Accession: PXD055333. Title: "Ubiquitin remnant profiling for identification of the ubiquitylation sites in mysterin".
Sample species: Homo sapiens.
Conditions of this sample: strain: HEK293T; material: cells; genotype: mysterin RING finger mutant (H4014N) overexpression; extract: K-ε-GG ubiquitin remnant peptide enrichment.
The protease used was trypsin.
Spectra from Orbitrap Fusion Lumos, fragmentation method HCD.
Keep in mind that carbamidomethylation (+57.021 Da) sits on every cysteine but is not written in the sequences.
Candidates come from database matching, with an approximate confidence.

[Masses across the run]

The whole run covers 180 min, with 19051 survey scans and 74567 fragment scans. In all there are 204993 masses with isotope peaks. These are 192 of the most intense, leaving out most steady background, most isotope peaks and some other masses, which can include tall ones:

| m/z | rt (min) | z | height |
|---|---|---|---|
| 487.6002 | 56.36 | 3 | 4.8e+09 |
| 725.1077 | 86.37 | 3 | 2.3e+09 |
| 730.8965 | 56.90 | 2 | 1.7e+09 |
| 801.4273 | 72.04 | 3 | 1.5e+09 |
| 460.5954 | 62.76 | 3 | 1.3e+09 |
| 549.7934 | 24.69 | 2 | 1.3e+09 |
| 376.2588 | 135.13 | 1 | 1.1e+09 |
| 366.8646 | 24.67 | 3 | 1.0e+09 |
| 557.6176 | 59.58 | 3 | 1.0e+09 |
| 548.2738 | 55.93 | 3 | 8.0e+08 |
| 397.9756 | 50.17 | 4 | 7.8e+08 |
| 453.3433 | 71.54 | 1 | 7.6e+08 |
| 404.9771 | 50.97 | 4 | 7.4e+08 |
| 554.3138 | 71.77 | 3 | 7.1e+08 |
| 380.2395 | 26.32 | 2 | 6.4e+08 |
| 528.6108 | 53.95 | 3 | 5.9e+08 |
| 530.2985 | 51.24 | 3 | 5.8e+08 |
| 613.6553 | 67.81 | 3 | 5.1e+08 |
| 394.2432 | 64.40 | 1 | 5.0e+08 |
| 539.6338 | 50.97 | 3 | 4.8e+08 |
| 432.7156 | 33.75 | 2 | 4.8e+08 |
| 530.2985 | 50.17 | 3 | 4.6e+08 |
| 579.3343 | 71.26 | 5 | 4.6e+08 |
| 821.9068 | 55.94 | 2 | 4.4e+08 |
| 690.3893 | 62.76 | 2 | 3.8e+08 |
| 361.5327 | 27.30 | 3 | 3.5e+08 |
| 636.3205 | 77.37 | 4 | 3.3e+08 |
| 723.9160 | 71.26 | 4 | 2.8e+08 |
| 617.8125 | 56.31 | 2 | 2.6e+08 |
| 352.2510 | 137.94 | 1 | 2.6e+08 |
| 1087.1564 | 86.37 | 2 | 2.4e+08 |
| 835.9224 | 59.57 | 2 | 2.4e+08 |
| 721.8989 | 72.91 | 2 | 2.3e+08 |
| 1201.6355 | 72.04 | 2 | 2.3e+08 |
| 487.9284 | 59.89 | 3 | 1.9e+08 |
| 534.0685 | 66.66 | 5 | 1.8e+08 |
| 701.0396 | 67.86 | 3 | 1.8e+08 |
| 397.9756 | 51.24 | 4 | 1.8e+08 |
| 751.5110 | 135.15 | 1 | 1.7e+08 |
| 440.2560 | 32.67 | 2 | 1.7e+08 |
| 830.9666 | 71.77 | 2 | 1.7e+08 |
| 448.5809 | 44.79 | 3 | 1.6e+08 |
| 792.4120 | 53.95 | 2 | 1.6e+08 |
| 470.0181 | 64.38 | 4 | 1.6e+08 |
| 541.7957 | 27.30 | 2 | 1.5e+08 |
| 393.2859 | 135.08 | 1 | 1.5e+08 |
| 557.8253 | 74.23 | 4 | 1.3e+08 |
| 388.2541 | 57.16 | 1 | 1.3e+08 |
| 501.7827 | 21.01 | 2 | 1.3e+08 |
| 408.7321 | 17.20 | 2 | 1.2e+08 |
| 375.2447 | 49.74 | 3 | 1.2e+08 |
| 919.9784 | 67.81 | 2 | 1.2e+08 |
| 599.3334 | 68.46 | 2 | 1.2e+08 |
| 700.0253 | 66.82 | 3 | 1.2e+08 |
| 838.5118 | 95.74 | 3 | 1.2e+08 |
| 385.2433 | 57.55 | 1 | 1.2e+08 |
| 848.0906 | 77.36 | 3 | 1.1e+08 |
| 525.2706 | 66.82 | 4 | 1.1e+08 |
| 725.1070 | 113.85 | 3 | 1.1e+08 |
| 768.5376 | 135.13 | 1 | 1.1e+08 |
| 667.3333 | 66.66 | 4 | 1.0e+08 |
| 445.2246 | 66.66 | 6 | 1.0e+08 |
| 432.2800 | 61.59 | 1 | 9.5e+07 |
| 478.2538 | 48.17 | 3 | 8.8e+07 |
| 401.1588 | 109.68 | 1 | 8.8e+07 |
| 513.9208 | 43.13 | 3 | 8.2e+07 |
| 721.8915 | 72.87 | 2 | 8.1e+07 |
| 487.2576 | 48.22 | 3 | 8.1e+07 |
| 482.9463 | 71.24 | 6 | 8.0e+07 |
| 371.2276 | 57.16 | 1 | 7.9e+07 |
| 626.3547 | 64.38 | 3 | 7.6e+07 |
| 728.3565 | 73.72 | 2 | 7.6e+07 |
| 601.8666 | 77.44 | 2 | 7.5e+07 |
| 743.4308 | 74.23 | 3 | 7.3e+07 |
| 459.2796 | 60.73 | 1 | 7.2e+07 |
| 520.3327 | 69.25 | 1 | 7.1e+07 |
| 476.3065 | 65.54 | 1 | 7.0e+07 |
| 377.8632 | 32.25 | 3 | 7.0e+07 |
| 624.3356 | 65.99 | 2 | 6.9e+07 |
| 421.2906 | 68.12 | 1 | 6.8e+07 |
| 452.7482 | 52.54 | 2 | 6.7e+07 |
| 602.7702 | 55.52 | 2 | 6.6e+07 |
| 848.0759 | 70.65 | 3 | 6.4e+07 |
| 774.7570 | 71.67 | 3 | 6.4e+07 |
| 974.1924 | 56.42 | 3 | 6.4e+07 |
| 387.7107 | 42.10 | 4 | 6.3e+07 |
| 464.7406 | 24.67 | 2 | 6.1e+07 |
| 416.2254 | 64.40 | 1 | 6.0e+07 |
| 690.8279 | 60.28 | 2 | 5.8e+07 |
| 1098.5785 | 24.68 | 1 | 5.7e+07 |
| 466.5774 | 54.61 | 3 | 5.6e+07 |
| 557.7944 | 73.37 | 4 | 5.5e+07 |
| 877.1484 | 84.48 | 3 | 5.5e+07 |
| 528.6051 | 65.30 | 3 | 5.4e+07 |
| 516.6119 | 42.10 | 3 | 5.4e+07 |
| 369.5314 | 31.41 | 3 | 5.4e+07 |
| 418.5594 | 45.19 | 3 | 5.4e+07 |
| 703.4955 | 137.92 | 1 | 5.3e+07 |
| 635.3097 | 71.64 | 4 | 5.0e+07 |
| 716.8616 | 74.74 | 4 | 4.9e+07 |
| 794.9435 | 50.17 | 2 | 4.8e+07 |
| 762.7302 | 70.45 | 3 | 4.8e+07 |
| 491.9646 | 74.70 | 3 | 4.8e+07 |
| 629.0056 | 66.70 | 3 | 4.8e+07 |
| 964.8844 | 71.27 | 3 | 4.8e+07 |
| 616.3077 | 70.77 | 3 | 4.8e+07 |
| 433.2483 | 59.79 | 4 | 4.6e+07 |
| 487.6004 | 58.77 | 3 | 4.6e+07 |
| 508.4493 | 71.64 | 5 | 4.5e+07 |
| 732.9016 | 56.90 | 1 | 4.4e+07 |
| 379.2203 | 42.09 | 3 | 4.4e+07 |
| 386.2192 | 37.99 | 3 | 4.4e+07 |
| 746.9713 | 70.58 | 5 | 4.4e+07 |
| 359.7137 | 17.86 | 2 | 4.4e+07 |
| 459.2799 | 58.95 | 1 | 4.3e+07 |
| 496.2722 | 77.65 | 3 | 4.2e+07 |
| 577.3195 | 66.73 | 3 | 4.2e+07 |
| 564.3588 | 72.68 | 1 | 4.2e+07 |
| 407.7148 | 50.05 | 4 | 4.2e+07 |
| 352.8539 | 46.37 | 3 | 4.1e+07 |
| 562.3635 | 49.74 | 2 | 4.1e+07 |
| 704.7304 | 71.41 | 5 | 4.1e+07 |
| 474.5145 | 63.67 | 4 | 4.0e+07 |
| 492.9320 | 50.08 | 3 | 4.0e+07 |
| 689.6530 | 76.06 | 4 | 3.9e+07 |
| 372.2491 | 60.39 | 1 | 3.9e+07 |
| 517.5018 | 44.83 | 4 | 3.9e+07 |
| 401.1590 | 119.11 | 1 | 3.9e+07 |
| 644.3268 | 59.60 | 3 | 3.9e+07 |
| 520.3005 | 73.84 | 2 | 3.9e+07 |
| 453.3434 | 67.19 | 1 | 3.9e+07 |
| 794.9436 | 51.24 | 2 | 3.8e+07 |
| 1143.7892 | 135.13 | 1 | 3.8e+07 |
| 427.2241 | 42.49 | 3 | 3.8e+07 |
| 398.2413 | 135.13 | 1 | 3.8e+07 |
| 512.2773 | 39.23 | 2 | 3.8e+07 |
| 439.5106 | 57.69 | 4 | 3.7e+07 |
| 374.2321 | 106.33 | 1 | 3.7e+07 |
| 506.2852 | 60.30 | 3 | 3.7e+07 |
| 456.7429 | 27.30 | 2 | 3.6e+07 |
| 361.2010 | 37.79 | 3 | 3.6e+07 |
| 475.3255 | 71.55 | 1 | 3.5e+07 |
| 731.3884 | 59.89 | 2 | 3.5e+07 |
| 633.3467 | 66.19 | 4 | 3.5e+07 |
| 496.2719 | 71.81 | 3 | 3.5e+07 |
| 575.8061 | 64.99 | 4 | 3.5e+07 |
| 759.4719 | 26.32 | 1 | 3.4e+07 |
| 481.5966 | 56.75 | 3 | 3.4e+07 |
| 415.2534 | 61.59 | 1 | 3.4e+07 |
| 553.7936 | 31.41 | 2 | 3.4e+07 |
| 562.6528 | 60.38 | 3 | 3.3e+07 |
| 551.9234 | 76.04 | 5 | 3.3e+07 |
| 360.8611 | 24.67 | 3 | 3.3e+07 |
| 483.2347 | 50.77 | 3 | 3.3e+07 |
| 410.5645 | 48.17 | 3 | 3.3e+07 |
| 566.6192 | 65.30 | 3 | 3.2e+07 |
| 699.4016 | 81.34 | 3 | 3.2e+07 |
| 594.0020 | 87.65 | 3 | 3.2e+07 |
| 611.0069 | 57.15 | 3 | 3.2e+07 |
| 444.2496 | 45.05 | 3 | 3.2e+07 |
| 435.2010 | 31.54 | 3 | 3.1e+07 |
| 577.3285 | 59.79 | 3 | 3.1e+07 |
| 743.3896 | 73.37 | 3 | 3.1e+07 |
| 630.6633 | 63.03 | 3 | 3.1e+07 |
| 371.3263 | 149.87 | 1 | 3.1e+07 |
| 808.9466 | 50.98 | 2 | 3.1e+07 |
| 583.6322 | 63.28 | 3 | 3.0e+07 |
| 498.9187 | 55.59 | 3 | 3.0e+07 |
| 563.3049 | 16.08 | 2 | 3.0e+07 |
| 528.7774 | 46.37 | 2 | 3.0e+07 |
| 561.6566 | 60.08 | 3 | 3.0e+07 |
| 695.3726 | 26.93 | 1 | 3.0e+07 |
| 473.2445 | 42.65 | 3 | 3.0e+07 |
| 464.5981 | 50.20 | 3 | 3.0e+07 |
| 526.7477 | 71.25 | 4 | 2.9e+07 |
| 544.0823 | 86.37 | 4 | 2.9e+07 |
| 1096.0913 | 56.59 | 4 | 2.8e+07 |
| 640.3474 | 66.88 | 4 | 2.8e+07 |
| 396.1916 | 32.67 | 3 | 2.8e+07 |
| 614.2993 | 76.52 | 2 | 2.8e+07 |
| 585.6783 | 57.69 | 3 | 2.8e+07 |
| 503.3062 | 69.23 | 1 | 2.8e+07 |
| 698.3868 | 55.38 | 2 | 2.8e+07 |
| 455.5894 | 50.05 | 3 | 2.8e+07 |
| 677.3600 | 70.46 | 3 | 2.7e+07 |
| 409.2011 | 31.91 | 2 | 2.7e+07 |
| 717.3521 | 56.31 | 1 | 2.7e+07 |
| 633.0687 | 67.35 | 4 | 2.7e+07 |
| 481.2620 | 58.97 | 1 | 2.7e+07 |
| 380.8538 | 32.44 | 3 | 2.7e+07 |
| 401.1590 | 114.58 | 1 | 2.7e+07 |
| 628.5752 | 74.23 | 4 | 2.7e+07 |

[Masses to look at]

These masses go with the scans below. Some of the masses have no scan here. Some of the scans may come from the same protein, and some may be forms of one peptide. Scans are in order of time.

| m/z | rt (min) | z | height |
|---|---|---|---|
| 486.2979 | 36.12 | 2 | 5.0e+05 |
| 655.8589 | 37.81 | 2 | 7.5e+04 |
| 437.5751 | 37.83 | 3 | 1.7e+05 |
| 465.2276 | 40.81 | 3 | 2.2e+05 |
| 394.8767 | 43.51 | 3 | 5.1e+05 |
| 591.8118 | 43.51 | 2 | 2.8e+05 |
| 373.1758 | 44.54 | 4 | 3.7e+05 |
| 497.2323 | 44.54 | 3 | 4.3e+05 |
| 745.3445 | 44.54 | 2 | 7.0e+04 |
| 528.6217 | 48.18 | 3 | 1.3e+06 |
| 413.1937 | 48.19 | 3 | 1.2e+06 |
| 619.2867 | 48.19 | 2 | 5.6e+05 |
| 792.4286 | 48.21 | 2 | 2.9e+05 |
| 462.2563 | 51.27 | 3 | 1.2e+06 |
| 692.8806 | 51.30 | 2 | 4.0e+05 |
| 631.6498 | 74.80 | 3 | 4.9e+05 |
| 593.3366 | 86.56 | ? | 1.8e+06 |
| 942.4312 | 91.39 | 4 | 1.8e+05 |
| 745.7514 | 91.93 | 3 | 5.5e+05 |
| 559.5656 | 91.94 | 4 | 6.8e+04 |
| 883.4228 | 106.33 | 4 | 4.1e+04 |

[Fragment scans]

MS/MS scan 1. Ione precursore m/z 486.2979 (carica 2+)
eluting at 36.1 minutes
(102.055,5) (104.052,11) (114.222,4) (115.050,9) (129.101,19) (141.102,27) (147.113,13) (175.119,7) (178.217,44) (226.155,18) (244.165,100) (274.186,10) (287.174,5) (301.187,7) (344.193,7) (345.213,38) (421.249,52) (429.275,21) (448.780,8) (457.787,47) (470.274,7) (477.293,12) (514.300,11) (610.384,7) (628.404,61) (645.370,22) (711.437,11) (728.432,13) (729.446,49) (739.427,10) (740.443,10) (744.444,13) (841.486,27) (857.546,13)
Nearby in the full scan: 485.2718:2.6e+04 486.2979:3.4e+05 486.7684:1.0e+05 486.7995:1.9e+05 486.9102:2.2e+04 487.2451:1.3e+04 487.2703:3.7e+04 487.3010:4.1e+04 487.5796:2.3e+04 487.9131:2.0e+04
Peaks accounted for: 147.11 y1 +K | 244.17 y2 +P | 345.21 y3 +T | 628.40 y6 +GLI | 729.45 y7 +T | 344.19 b2 +K(+114.04)T | 514.30 b4 +GL | 728.43 b6 +IT | 129.10 y1-H2O | 226.16 y2-H2O | 711.44 y7-H2O | 477.29 precursor-H2O++
Best candidate: K(+114.04)TGLITPK
Reliability: very high
Protein: DNA mismatch repair protein Msh6 (MSH6, P52701)

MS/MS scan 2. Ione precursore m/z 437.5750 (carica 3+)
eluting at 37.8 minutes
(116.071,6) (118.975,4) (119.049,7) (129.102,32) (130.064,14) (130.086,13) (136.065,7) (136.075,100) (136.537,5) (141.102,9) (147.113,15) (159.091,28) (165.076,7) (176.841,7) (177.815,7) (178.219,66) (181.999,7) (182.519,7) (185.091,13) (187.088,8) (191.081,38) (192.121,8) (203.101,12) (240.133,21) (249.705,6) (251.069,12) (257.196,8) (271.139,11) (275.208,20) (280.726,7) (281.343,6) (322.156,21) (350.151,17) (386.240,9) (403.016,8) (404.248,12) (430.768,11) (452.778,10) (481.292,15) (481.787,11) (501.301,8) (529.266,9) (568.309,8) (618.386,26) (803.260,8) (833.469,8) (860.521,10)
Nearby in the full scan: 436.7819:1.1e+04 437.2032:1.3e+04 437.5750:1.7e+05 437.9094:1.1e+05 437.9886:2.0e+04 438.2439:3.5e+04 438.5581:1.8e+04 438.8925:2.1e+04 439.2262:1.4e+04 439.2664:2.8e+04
Peaks accounted for: 147.11 y1 +K | 275.21 y2 +K | 404.25 y3 +E | 618.39 y5 +TI | 860.52 y6 +K(+114.04) | 430.77 y6++ | 481.29 y7++ +T | 350.15 b2 +YW | 129.10 y1-H2O | 130.09 y1-NH3 | 257.20 y2-H2O | 386.24 y3-H2O | 322.16 a2 | 136.08 immonium Y | 159.09 immonium W
Best candidate: YWTK(+114.04)TIEKK
Reliability: very high
Protein: DNA mismatch repair protein Msh6 (MSH6, P52701)

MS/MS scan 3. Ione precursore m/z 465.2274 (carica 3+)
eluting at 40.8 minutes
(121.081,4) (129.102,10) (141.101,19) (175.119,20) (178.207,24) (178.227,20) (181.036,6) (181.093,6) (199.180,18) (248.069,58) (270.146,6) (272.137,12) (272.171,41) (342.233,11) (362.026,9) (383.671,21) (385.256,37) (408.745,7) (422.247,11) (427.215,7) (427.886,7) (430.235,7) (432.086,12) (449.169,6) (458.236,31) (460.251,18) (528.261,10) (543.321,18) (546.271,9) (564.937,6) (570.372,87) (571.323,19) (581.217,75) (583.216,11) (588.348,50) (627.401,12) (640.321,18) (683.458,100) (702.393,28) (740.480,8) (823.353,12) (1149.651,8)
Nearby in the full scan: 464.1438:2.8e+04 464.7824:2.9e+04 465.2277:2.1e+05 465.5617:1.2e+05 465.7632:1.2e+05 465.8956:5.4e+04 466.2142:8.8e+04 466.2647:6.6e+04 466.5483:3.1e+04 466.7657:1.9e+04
Peaks accounted for: 175.12 y1 +R | 581.22 y4 +DCM | 823.35 y5 +K(+114.04) | 272.14 b2 +RD | 458.24 b4 +VS | 571.32 b5 +L | 449.17 y3-NH3
Best candidate: RDVSLK(+114.04)DCMR
Reliability: very high
Protein: DNA mismatch repair protein Msh6 (MSH6, P52701)

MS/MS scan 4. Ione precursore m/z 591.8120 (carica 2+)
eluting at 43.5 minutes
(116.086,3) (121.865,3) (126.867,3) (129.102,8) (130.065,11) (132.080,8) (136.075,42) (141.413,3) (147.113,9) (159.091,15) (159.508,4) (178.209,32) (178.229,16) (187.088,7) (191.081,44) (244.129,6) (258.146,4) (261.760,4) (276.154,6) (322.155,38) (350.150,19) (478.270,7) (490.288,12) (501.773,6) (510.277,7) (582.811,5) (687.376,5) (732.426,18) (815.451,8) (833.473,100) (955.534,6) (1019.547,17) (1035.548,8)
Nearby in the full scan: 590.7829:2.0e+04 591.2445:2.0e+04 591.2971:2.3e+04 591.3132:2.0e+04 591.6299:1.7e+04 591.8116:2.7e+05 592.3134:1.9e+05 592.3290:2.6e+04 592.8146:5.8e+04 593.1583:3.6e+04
Against scan 2, the neutral mass is about 128.09 Da lighter. Shared peaks include that scan's b2 and y1. Moved by the same mass: that scan's y3 to 276.15 (y2 here), y5 to 490.29 (y4 here), y6 to 732.43 (y5 here).
Peaks accounted for: 147.11 y1 +K | 276.15 y2 +E | 490.29 y4 +TI | 732.43 y5 +K(+114.04) | 833.47 y6 +T | 1019.55 y7 +W | 510.28 y7++ | 350.15 b2 +YW | 129.10 y1-H2O | 258.15 y2-H2O | 815.45 y6-H2O | 501.77 y7-NH3++ | 322.16 a2 | 582.81 precursor-H2O++ | 136.08 immonium Y | 159.09 immonium W
Best candidate: YWTK(+114.04)TIEK
Reliability: very high
Protein: DNA mismatch repair protein Msh6 (MSH6, P52701)

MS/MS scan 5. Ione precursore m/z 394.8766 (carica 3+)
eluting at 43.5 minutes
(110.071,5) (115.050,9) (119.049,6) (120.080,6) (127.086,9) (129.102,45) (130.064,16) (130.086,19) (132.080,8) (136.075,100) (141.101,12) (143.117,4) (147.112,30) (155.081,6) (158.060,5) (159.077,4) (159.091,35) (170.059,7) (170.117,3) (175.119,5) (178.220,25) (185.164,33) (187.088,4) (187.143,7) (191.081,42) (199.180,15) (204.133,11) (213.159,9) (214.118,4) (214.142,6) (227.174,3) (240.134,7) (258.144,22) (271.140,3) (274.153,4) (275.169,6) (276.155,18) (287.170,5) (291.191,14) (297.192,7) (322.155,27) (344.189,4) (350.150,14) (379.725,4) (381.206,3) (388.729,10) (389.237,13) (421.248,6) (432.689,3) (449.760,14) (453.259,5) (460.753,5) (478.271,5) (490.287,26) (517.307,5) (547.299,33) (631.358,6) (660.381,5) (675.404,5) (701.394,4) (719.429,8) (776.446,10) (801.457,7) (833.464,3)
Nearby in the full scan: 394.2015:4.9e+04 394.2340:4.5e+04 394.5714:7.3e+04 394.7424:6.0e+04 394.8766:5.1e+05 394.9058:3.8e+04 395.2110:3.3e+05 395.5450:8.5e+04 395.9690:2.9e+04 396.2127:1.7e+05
The same neutral mass as scan 4, in a different charge state and at about the same time. Shared peaks include scan 4's b2, y1, y2, y4 and y6.
Peaks accounted for: 147.11 y1 +K | 276.16 y2 +E | 389.24 y3 +I | 490.29 y4 +T | 833.46 y6 +TK(+114.04) | 350.15 b2 +YW | 129.10 y1-H2O | 130.09 y1-NH3 | 258.14 y2-H2O | 322.16 a2 | 136.08 immonium Y | 159.09 immonium W
Best candidate: YWTK(+114.04)TIEK
Reliability: very high
Protein: DNA mismatch repair protein Msh6 (MSH6, P52701)

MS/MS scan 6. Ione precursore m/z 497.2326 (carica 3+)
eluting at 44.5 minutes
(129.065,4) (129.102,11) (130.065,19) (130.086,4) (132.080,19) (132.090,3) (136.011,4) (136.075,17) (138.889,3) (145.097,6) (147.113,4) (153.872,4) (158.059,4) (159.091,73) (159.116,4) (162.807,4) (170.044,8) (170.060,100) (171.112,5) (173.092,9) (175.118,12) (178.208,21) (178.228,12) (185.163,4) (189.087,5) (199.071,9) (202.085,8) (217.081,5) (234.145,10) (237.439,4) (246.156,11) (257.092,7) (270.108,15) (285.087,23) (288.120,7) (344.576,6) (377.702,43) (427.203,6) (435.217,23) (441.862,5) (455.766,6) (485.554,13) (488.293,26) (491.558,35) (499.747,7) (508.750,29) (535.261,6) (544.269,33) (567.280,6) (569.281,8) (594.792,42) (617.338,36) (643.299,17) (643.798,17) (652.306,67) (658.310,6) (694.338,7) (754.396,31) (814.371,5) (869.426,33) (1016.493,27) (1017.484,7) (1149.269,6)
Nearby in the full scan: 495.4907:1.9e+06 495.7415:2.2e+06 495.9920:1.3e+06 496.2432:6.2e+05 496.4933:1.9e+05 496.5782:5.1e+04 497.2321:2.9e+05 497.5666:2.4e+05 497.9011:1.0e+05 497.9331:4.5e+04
Peaks accounted for: 175.12 y1 +R | 246.16 y2 +A | 488.29 y3 +K(+114.04) | 617.34 y4 +E | 754.40 y5 +H | 377.70 y5++ | 869.43 y6 +D | 435.22 y6++ | 1016.49 y7 +F | 508.75 y7++ | 544.27 y8++ +A | 594.79 y9++ +T | 652.31 y10++ +D | 499.75 y7-H2O++ | 535.26 y8-H2O++ | 643.30 y10-H2O++ | 643.80 y10-NH3++ | 491.56 precursor-NH3+++ | 145.10 internal-TA-CO | 173.09 internal-TA | 189.09 internal-DT-CO | 199.07 internal-DT-H2O | 217.08 internal-DT | 270.11 internal-DTA-H2O | 288.12 internal-DTA | 159.09 immonium W
Best candidate: WDTAFDHEK(+114.04)AR
Reliability: very high
Protein: DNA mismatch repair protein Msh6 (MSH6, P52701)

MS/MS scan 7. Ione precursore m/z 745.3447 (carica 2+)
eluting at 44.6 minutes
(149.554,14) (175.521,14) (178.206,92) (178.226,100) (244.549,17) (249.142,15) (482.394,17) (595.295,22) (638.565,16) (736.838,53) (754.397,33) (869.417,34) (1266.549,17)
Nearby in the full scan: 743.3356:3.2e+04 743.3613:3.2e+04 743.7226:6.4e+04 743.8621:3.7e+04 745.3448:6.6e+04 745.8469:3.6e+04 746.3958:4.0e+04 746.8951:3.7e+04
Peaks accounted for: 754.40 y5 | 869.42 y6 +D | 736.84 precursor-NH3++
Best candidate: WDTAFDHEK(+114.04)AR
Reliability: low
Protein: DNA mismatch repair protein Msh6 (MSH6, P52701), if the peptide is right

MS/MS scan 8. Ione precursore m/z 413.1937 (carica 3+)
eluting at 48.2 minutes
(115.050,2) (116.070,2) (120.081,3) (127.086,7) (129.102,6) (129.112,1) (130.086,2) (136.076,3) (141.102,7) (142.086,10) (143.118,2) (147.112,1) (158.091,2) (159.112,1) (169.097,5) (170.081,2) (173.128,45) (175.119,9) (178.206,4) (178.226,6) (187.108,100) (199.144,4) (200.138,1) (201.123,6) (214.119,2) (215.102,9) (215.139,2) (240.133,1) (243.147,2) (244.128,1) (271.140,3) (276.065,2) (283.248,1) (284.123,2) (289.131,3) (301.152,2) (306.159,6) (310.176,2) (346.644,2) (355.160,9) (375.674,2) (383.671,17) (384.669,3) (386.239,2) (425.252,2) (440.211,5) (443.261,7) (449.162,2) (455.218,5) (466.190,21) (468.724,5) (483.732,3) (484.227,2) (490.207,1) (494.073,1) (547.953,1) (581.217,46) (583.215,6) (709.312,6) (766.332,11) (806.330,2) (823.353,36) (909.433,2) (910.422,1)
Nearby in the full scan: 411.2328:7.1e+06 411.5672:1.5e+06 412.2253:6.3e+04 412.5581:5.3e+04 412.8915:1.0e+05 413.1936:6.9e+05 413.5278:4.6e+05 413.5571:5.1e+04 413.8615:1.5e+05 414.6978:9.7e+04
Relative to scan 3, this peptide measures about 156.10 Da lighter. Recurring here: scan 3's y1, y4 and y5.
Peaks accounted for: 175.12 y1 +R | 306.16 y2 +M | 466.19 y3 +C | 581.22 y4 +D | 823.35 y5 +K(+114.04) | 468.72 y6++ +L | 215.10 b2 +DV | 158.09 y1-NH3 | 289.13 y2-NH3 | 449.16 y3-NH3 | 806.33 y5-NH3 | 284.12 b3-H2O | 187.11 a2 | 173.13 internal-SL-CO | 201.12 internal-SL | 276.07 internal-DC | 425.25 internal-SLK(+114.04)-H2O | 443.26 internal-SLK(+114.04) | 129.11 immonium R
Best candidate: DVSLK(+114.04)DCMR
Reliability: very high
Protein: DNA mismatch repair protein Msh6 (MSH6, P52701)

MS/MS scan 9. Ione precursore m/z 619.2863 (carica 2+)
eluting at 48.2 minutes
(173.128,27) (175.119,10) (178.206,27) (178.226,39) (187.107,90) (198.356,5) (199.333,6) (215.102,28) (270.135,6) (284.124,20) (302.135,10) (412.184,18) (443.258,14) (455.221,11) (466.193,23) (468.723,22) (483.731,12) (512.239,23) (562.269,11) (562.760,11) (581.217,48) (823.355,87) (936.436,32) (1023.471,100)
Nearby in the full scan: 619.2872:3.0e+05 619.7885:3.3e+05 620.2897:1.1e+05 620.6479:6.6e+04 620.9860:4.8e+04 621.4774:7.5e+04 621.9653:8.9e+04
Same neutral mass as scan 8, in a different charge state and at about the same time. Recurring here: that scan's b2, y1, y3, y4, y5 and y6++.
Peaks accounted for: 175.12 y1 +R | 466.19 y3 +CM | 581.22 y4 +D | 823.36 y5 +K(+114.04) | 412.18 y5++ | 936.44 y6 +L | 468.72 y6++ | 1023.47 y7 +S | 512.24 y7++ | 215.10 b2 +DV | 302.14 b3 +S | 284.12 b3-H2O | 187.11 a2 | 443.26 internal-SLK(+114.04)
Best candidate: DVSLK(+114.04)DCMR
Reliability: very high
Protein: DNA mismatch repair protein Msh6 (MSH6, P52701)

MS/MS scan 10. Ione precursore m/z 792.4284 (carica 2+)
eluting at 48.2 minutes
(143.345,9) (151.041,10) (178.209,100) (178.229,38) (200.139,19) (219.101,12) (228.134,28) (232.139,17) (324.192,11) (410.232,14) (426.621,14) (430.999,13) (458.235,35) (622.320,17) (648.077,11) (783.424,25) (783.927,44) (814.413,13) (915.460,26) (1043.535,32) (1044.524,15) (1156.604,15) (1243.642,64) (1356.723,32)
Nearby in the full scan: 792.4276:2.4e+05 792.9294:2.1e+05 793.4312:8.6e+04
Peaks accounted for: 232.14 y2 +GR | 458.24 y4 +PE | 814.41 y6 +K(+114.04)N | 915.46 y7 +T | 1156.60 y9 +LQ | 1243.64 y10 +S | 622.32 y10++ | 1356.72 y11 +I | 228.13 b2 +QV | 324.19 b3-NH3 | 200.14 a2 | 783.42 precursor-H2O++ | 783.93 precursor-H2O++ isotope
Best candidate: QVISLQTK(+114.04)NPEGR
Reliability: very high
Protein: DNA mismatch repair protein Msh6 (MSH6, P52701)

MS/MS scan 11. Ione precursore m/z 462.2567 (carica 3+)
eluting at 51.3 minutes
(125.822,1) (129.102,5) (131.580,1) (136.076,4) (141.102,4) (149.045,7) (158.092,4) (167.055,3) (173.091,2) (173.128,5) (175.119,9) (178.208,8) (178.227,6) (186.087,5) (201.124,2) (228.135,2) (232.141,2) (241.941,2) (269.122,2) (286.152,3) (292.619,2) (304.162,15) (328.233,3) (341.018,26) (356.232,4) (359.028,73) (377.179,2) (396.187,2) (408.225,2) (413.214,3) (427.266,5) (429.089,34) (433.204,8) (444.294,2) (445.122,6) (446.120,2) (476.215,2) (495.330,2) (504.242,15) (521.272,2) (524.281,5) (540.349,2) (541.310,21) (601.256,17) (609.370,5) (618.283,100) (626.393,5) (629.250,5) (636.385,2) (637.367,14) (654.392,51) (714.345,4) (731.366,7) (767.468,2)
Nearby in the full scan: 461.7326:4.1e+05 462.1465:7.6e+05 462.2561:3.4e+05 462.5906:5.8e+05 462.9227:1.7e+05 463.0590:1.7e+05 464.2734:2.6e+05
Peaks accounted for: 175.12 y1 +R | 304.16 y2 +E | 433.20 y3 +E | 504.24 y4 +A | 618.28 y5 +N | 731.37 y6 +I | 356.23 b2 +K(+114.04)L | 427.27 b3 +A | 541.31 b4 +N | 654.39 b5 +L | 158.09 y1-NH3 | 286.15 y2-H2O | 601.26 y5-NH3 | 714.35 y6-NH3 | 524.28 b4-NH3 | 636.39 b5-H2O | 637.37 b5-NH3 | 328.23 a2 | 626.39 a5 | 186.09 internal-AN | 228.14 internal-NL
Best candidate: K(+114.04)LANLINAEER
Reliability: very high
Protein: DNA mismatch repair protein Msh6 (MSH6, P52701)

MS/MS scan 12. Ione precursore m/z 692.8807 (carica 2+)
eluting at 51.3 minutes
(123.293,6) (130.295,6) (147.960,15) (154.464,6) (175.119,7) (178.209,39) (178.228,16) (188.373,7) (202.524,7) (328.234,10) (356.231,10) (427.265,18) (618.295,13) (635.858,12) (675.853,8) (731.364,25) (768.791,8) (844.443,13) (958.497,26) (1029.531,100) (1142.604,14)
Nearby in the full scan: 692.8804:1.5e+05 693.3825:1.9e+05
The same neutral mass as scan 11, at another charge and at about the same time. Shared peaks include scan 11's b2, b3, y1, y5 and y6.
Peaks accounted for: 175.12 y1 +R | 618.30 y5 | 731.36 y6 +I | 844.44 y7 +L | 958.50 y8 +N | 1029.53 y9 +A | 1142.60 y10 +L | 356.23 b2 +K(+114.04)L | 427.27 b3 +A | 328.23 a2
Best candidate: K(+114.04)LANLINAEER
Reliability: very high
Protein: DNA mismatch repair protein Msh6 (MSH6, P52701)

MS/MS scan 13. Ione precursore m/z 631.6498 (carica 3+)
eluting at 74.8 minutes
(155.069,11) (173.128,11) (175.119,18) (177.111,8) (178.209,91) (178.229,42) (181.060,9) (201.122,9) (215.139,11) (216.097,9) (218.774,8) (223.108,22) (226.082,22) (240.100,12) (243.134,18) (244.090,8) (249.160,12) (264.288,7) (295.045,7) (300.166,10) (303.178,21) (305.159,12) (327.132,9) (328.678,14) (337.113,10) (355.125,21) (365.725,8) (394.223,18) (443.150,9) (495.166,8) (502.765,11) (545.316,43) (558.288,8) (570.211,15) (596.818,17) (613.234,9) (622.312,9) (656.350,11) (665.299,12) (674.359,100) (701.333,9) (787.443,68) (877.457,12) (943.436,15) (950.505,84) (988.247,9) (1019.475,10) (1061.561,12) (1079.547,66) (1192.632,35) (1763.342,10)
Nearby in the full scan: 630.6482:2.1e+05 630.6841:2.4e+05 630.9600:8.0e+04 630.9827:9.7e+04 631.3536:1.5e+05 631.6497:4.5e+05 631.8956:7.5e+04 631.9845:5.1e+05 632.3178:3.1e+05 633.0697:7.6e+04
Peaks accounted for: 175.12 y1 +R | 303.18 y2 +Q | 545.32 y3 +K(+114.04) | 674.36 y4 +E | 787.44 y5 +L | 394.22 y5++ | 950.51 y6 +Y | 1079.55 y7 +E | 1192.63 y8 +L | 596.82 y8++ | 244.09 b2 +EN | 943.44 b8 | 656.35 y4-H2O | 328.68 y4-H2O++ | 226.08 b2-H2O | 355.13 b3-H2O | 570.21 b5-H2O | 216.10 a2 | 173.13 internal-SL-CO | 201.12 internal-SL | 215.14 internal-LE-CO | 243.13 internal-LE
Best candidate: ENEQSLLEYLEK(+114.04)QR
Reliability: very high
Protein: DNA mismatch repair protein Msh6 (MSH6, P52701)

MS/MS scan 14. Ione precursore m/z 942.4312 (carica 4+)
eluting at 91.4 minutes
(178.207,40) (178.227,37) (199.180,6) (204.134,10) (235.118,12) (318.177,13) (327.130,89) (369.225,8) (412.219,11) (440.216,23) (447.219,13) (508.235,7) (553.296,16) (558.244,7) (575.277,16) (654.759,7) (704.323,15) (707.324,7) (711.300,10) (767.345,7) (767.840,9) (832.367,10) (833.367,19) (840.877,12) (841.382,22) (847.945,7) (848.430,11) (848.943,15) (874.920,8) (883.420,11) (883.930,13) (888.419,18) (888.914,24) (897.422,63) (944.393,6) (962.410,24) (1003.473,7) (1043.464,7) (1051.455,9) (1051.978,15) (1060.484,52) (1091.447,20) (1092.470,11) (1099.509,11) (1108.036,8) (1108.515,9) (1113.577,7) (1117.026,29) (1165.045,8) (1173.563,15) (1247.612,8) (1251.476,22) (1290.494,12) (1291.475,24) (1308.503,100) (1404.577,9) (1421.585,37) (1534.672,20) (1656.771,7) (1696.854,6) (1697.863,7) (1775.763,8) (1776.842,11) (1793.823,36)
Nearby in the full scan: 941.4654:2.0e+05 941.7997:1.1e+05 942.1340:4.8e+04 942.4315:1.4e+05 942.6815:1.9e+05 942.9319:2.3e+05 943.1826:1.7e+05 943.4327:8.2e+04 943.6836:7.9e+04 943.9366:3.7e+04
Peaks accounted for: 204.13 y2 +GK | 318.18 y3 +N | 447.22 y4 +E | 575.28 y5 +Q | 704.32 y6 +E | 833.37 y7 +E | 962.41 y8 +E | 1091.45 y9 +E | 1251.48 y10 +C | 1308.50 y11 +G | 654.76 y11++ | 1421.59 y12 +I | 711.30 y12++ | 1534.67 y13 +L | 767.84 y13++ | 235.12 b2 +HP | 508.24 b4 +CI | 767.35 b12++ | 840.88 b13++ +F | 1793.82 b14 +I | 897.42 b14++ | 1060.48 b17++ +PND | 707.32 b17+++ | 1117.03 b18++ +I | 1173.56 b19++ +L | 944.39 y8-H2O | 1290.49 y11-H2O | 1291.48 y11-NH3 | 1404.58 y12-NH3 | 832.37 b13-NH3++ | 888.42 b14-H2O++ | 888.91 b14-NH3++ | 1051.98 b17-NH3++ | 1108.52 b18-NH3++ | 1165.05 b19-NH3++ | 327.13 internal-PND | 440.22 internal-IPND | 553.30 internal-PNDIL | 841.38 b13++ isotope
Best candidate: HPCITK(+114.04)TFFGDDFIPNDILIGCEEEEQENGK
Reliability: very high
Protein: DNA mismatch repair protein Msh6 (MSH6, P52701)

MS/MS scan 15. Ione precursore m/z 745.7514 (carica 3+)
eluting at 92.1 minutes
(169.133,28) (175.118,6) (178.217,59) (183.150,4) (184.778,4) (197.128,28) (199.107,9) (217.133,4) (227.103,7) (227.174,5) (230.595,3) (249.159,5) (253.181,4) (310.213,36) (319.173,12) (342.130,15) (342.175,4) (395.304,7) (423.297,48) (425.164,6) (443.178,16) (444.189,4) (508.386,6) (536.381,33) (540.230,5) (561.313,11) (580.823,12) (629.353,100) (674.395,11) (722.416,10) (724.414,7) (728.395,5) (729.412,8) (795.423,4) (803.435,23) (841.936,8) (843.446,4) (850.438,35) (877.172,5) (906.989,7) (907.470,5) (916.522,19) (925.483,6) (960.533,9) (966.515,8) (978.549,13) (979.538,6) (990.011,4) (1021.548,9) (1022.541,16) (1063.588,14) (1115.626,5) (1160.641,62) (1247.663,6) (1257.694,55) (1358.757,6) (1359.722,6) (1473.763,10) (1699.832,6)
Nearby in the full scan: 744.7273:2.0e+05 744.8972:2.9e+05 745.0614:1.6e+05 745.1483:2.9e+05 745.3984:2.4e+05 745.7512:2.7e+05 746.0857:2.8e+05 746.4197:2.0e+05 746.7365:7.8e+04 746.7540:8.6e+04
Peaks accounted for: 175.12 y1 +R | 319.17 y3 +GS | 561.31 y4 +K(+114.04) | 674.40 y5 +L | 803.44 y6 +E | 916.52 y7 +L | 1063.59 y8 +F | 1160.64 y9 +P | 580.82 y9++ | 1257.69 y10 +P | 629.35 y10++ | 1358.76 y11 +T | 1473.76 y12 +D | 850.44 y14++ +PE | 906.99 y15++ +L | 197.13 b2 +PV | 310.21 b3 +I | 423.30 b4 +L | 536.38 b5 +L | 978.55 b9 | 960.53 b9-H2O | 1022.54 b18-NH3++ | 169.13 a2 | 395.30 a4 | 508.39 a5 | 199.11 internal-TP | 227.10 internal-PE | 227.17 internal-IL | 342.13 internal-PED | 443.18 internal-PEDT | 540.23 internal-PEDTP
Best candidate: PVILLPEDTPPFLELK(+114.04)GSR
Reliability: very high
Protein: DNA mismatch repair protein Msh6 (MSH6, P52701)

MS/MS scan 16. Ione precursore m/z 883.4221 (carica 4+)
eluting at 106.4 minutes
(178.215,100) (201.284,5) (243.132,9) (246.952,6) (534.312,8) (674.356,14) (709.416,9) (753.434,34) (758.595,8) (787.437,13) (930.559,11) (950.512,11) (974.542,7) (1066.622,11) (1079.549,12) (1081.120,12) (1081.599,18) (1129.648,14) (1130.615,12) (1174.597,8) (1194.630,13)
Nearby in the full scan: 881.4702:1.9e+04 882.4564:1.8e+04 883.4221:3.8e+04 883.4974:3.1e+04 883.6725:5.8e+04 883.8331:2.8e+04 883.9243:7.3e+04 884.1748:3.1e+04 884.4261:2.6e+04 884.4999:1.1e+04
Against scan 13, the neutral mass is about 1637.73 Da heavier. The peaks in common include scan 13's y4, y5, y6 and y7.
Peaks accounted for: 674.36 y4 | 787.44 y5 +L | 950.51 y6 +Y | 1079.55 y7 +E | 1174.60 y18++
Best candidate: AGFDSDYDQALADIRENEQSLLEYLEK(+114.04)QR
Reliability: low
Protein: DNA mismatch repair protein Msh6 (MSH6, P52701), if the peptide is right

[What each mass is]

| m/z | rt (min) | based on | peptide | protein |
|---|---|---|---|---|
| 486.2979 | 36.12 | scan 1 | K(+114.04)TGLITPK | MSH6 |
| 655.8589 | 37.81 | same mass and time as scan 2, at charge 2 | YWTK(+114.04)TIEKK | MSH6 |
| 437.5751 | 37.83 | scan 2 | YWTK(+114.04)TIEKK | MSH6 |
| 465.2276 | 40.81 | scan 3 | RDVSLK(+114.04)DCMR | MSH6 |
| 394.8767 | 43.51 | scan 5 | YWTK(+114.04)TIEK | MSH6 |
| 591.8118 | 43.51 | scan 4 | YWTK(+114.04)TIEK | MSH6 |
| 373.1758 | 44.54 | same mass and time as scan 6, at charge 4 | WDTAFDHEK(+114.04)AR | MSH6 |
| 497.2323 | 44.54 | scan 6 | WDTAFDHEK(+114.04)AR | MSH6 |
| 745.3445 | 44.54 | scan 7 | WDTAFDHEK(+114.04)AR (uncertain) | MSH6, if the peptide is right |
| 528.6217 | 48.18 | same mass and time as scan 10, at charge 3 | QVISLQTK(+114.04)NPEGR | MSH6 |
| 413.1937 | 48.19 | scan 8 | DVSLK(+114.04)DCMR | MSH6 |
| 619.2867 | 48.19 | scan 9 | DVSLK(+114.04)DCMR | MSH6 |
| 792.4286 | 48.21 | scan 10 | QVISLQTK(+114.04)NPEGR | MSH6 |
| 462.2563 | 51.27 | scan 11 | K(+114.04)LANLINAEER | MSH6 |
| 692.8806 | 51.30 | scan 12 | K(+114.04)LANLINAEER | MSH6 |
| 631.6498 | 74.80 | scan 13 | ENEQSLLEYLEK(+114.04)QR | MSH6 |
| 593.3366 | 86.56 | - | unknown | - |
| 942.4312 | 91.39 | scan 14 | HPCITK(+114.04)TFFGDDFIPNDILIGCEEEEQENGK | MSH6 |
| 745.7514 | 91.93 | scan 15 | PVILLPEDTPPFLELK(+114.04)GSR | MSH6 |
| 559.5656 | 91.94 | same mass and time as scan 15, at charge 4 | PVILLPEDTPPFLELK(+114.04)GSR | MSH6 |
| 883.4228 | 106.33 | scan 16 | AGFDSDYDQALADIRENEQSLLEYLEK(+114.04)QR (uncertain) | MSH6, if the peptide is right |

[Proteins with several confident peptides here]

- Scans 1, 2, 3, 4, 5, 6, 8, 9, 10, 11, 12, 13, 14 and 15: 11 peptides of DNA mismatch repair protein Msh6 (MSH6, P52701). These scans cover residues 889-901, 912-930, 946-959, 1006-1034 and 1077-1126 of its 1360 residues. Scans 7 and 16 may belong here too.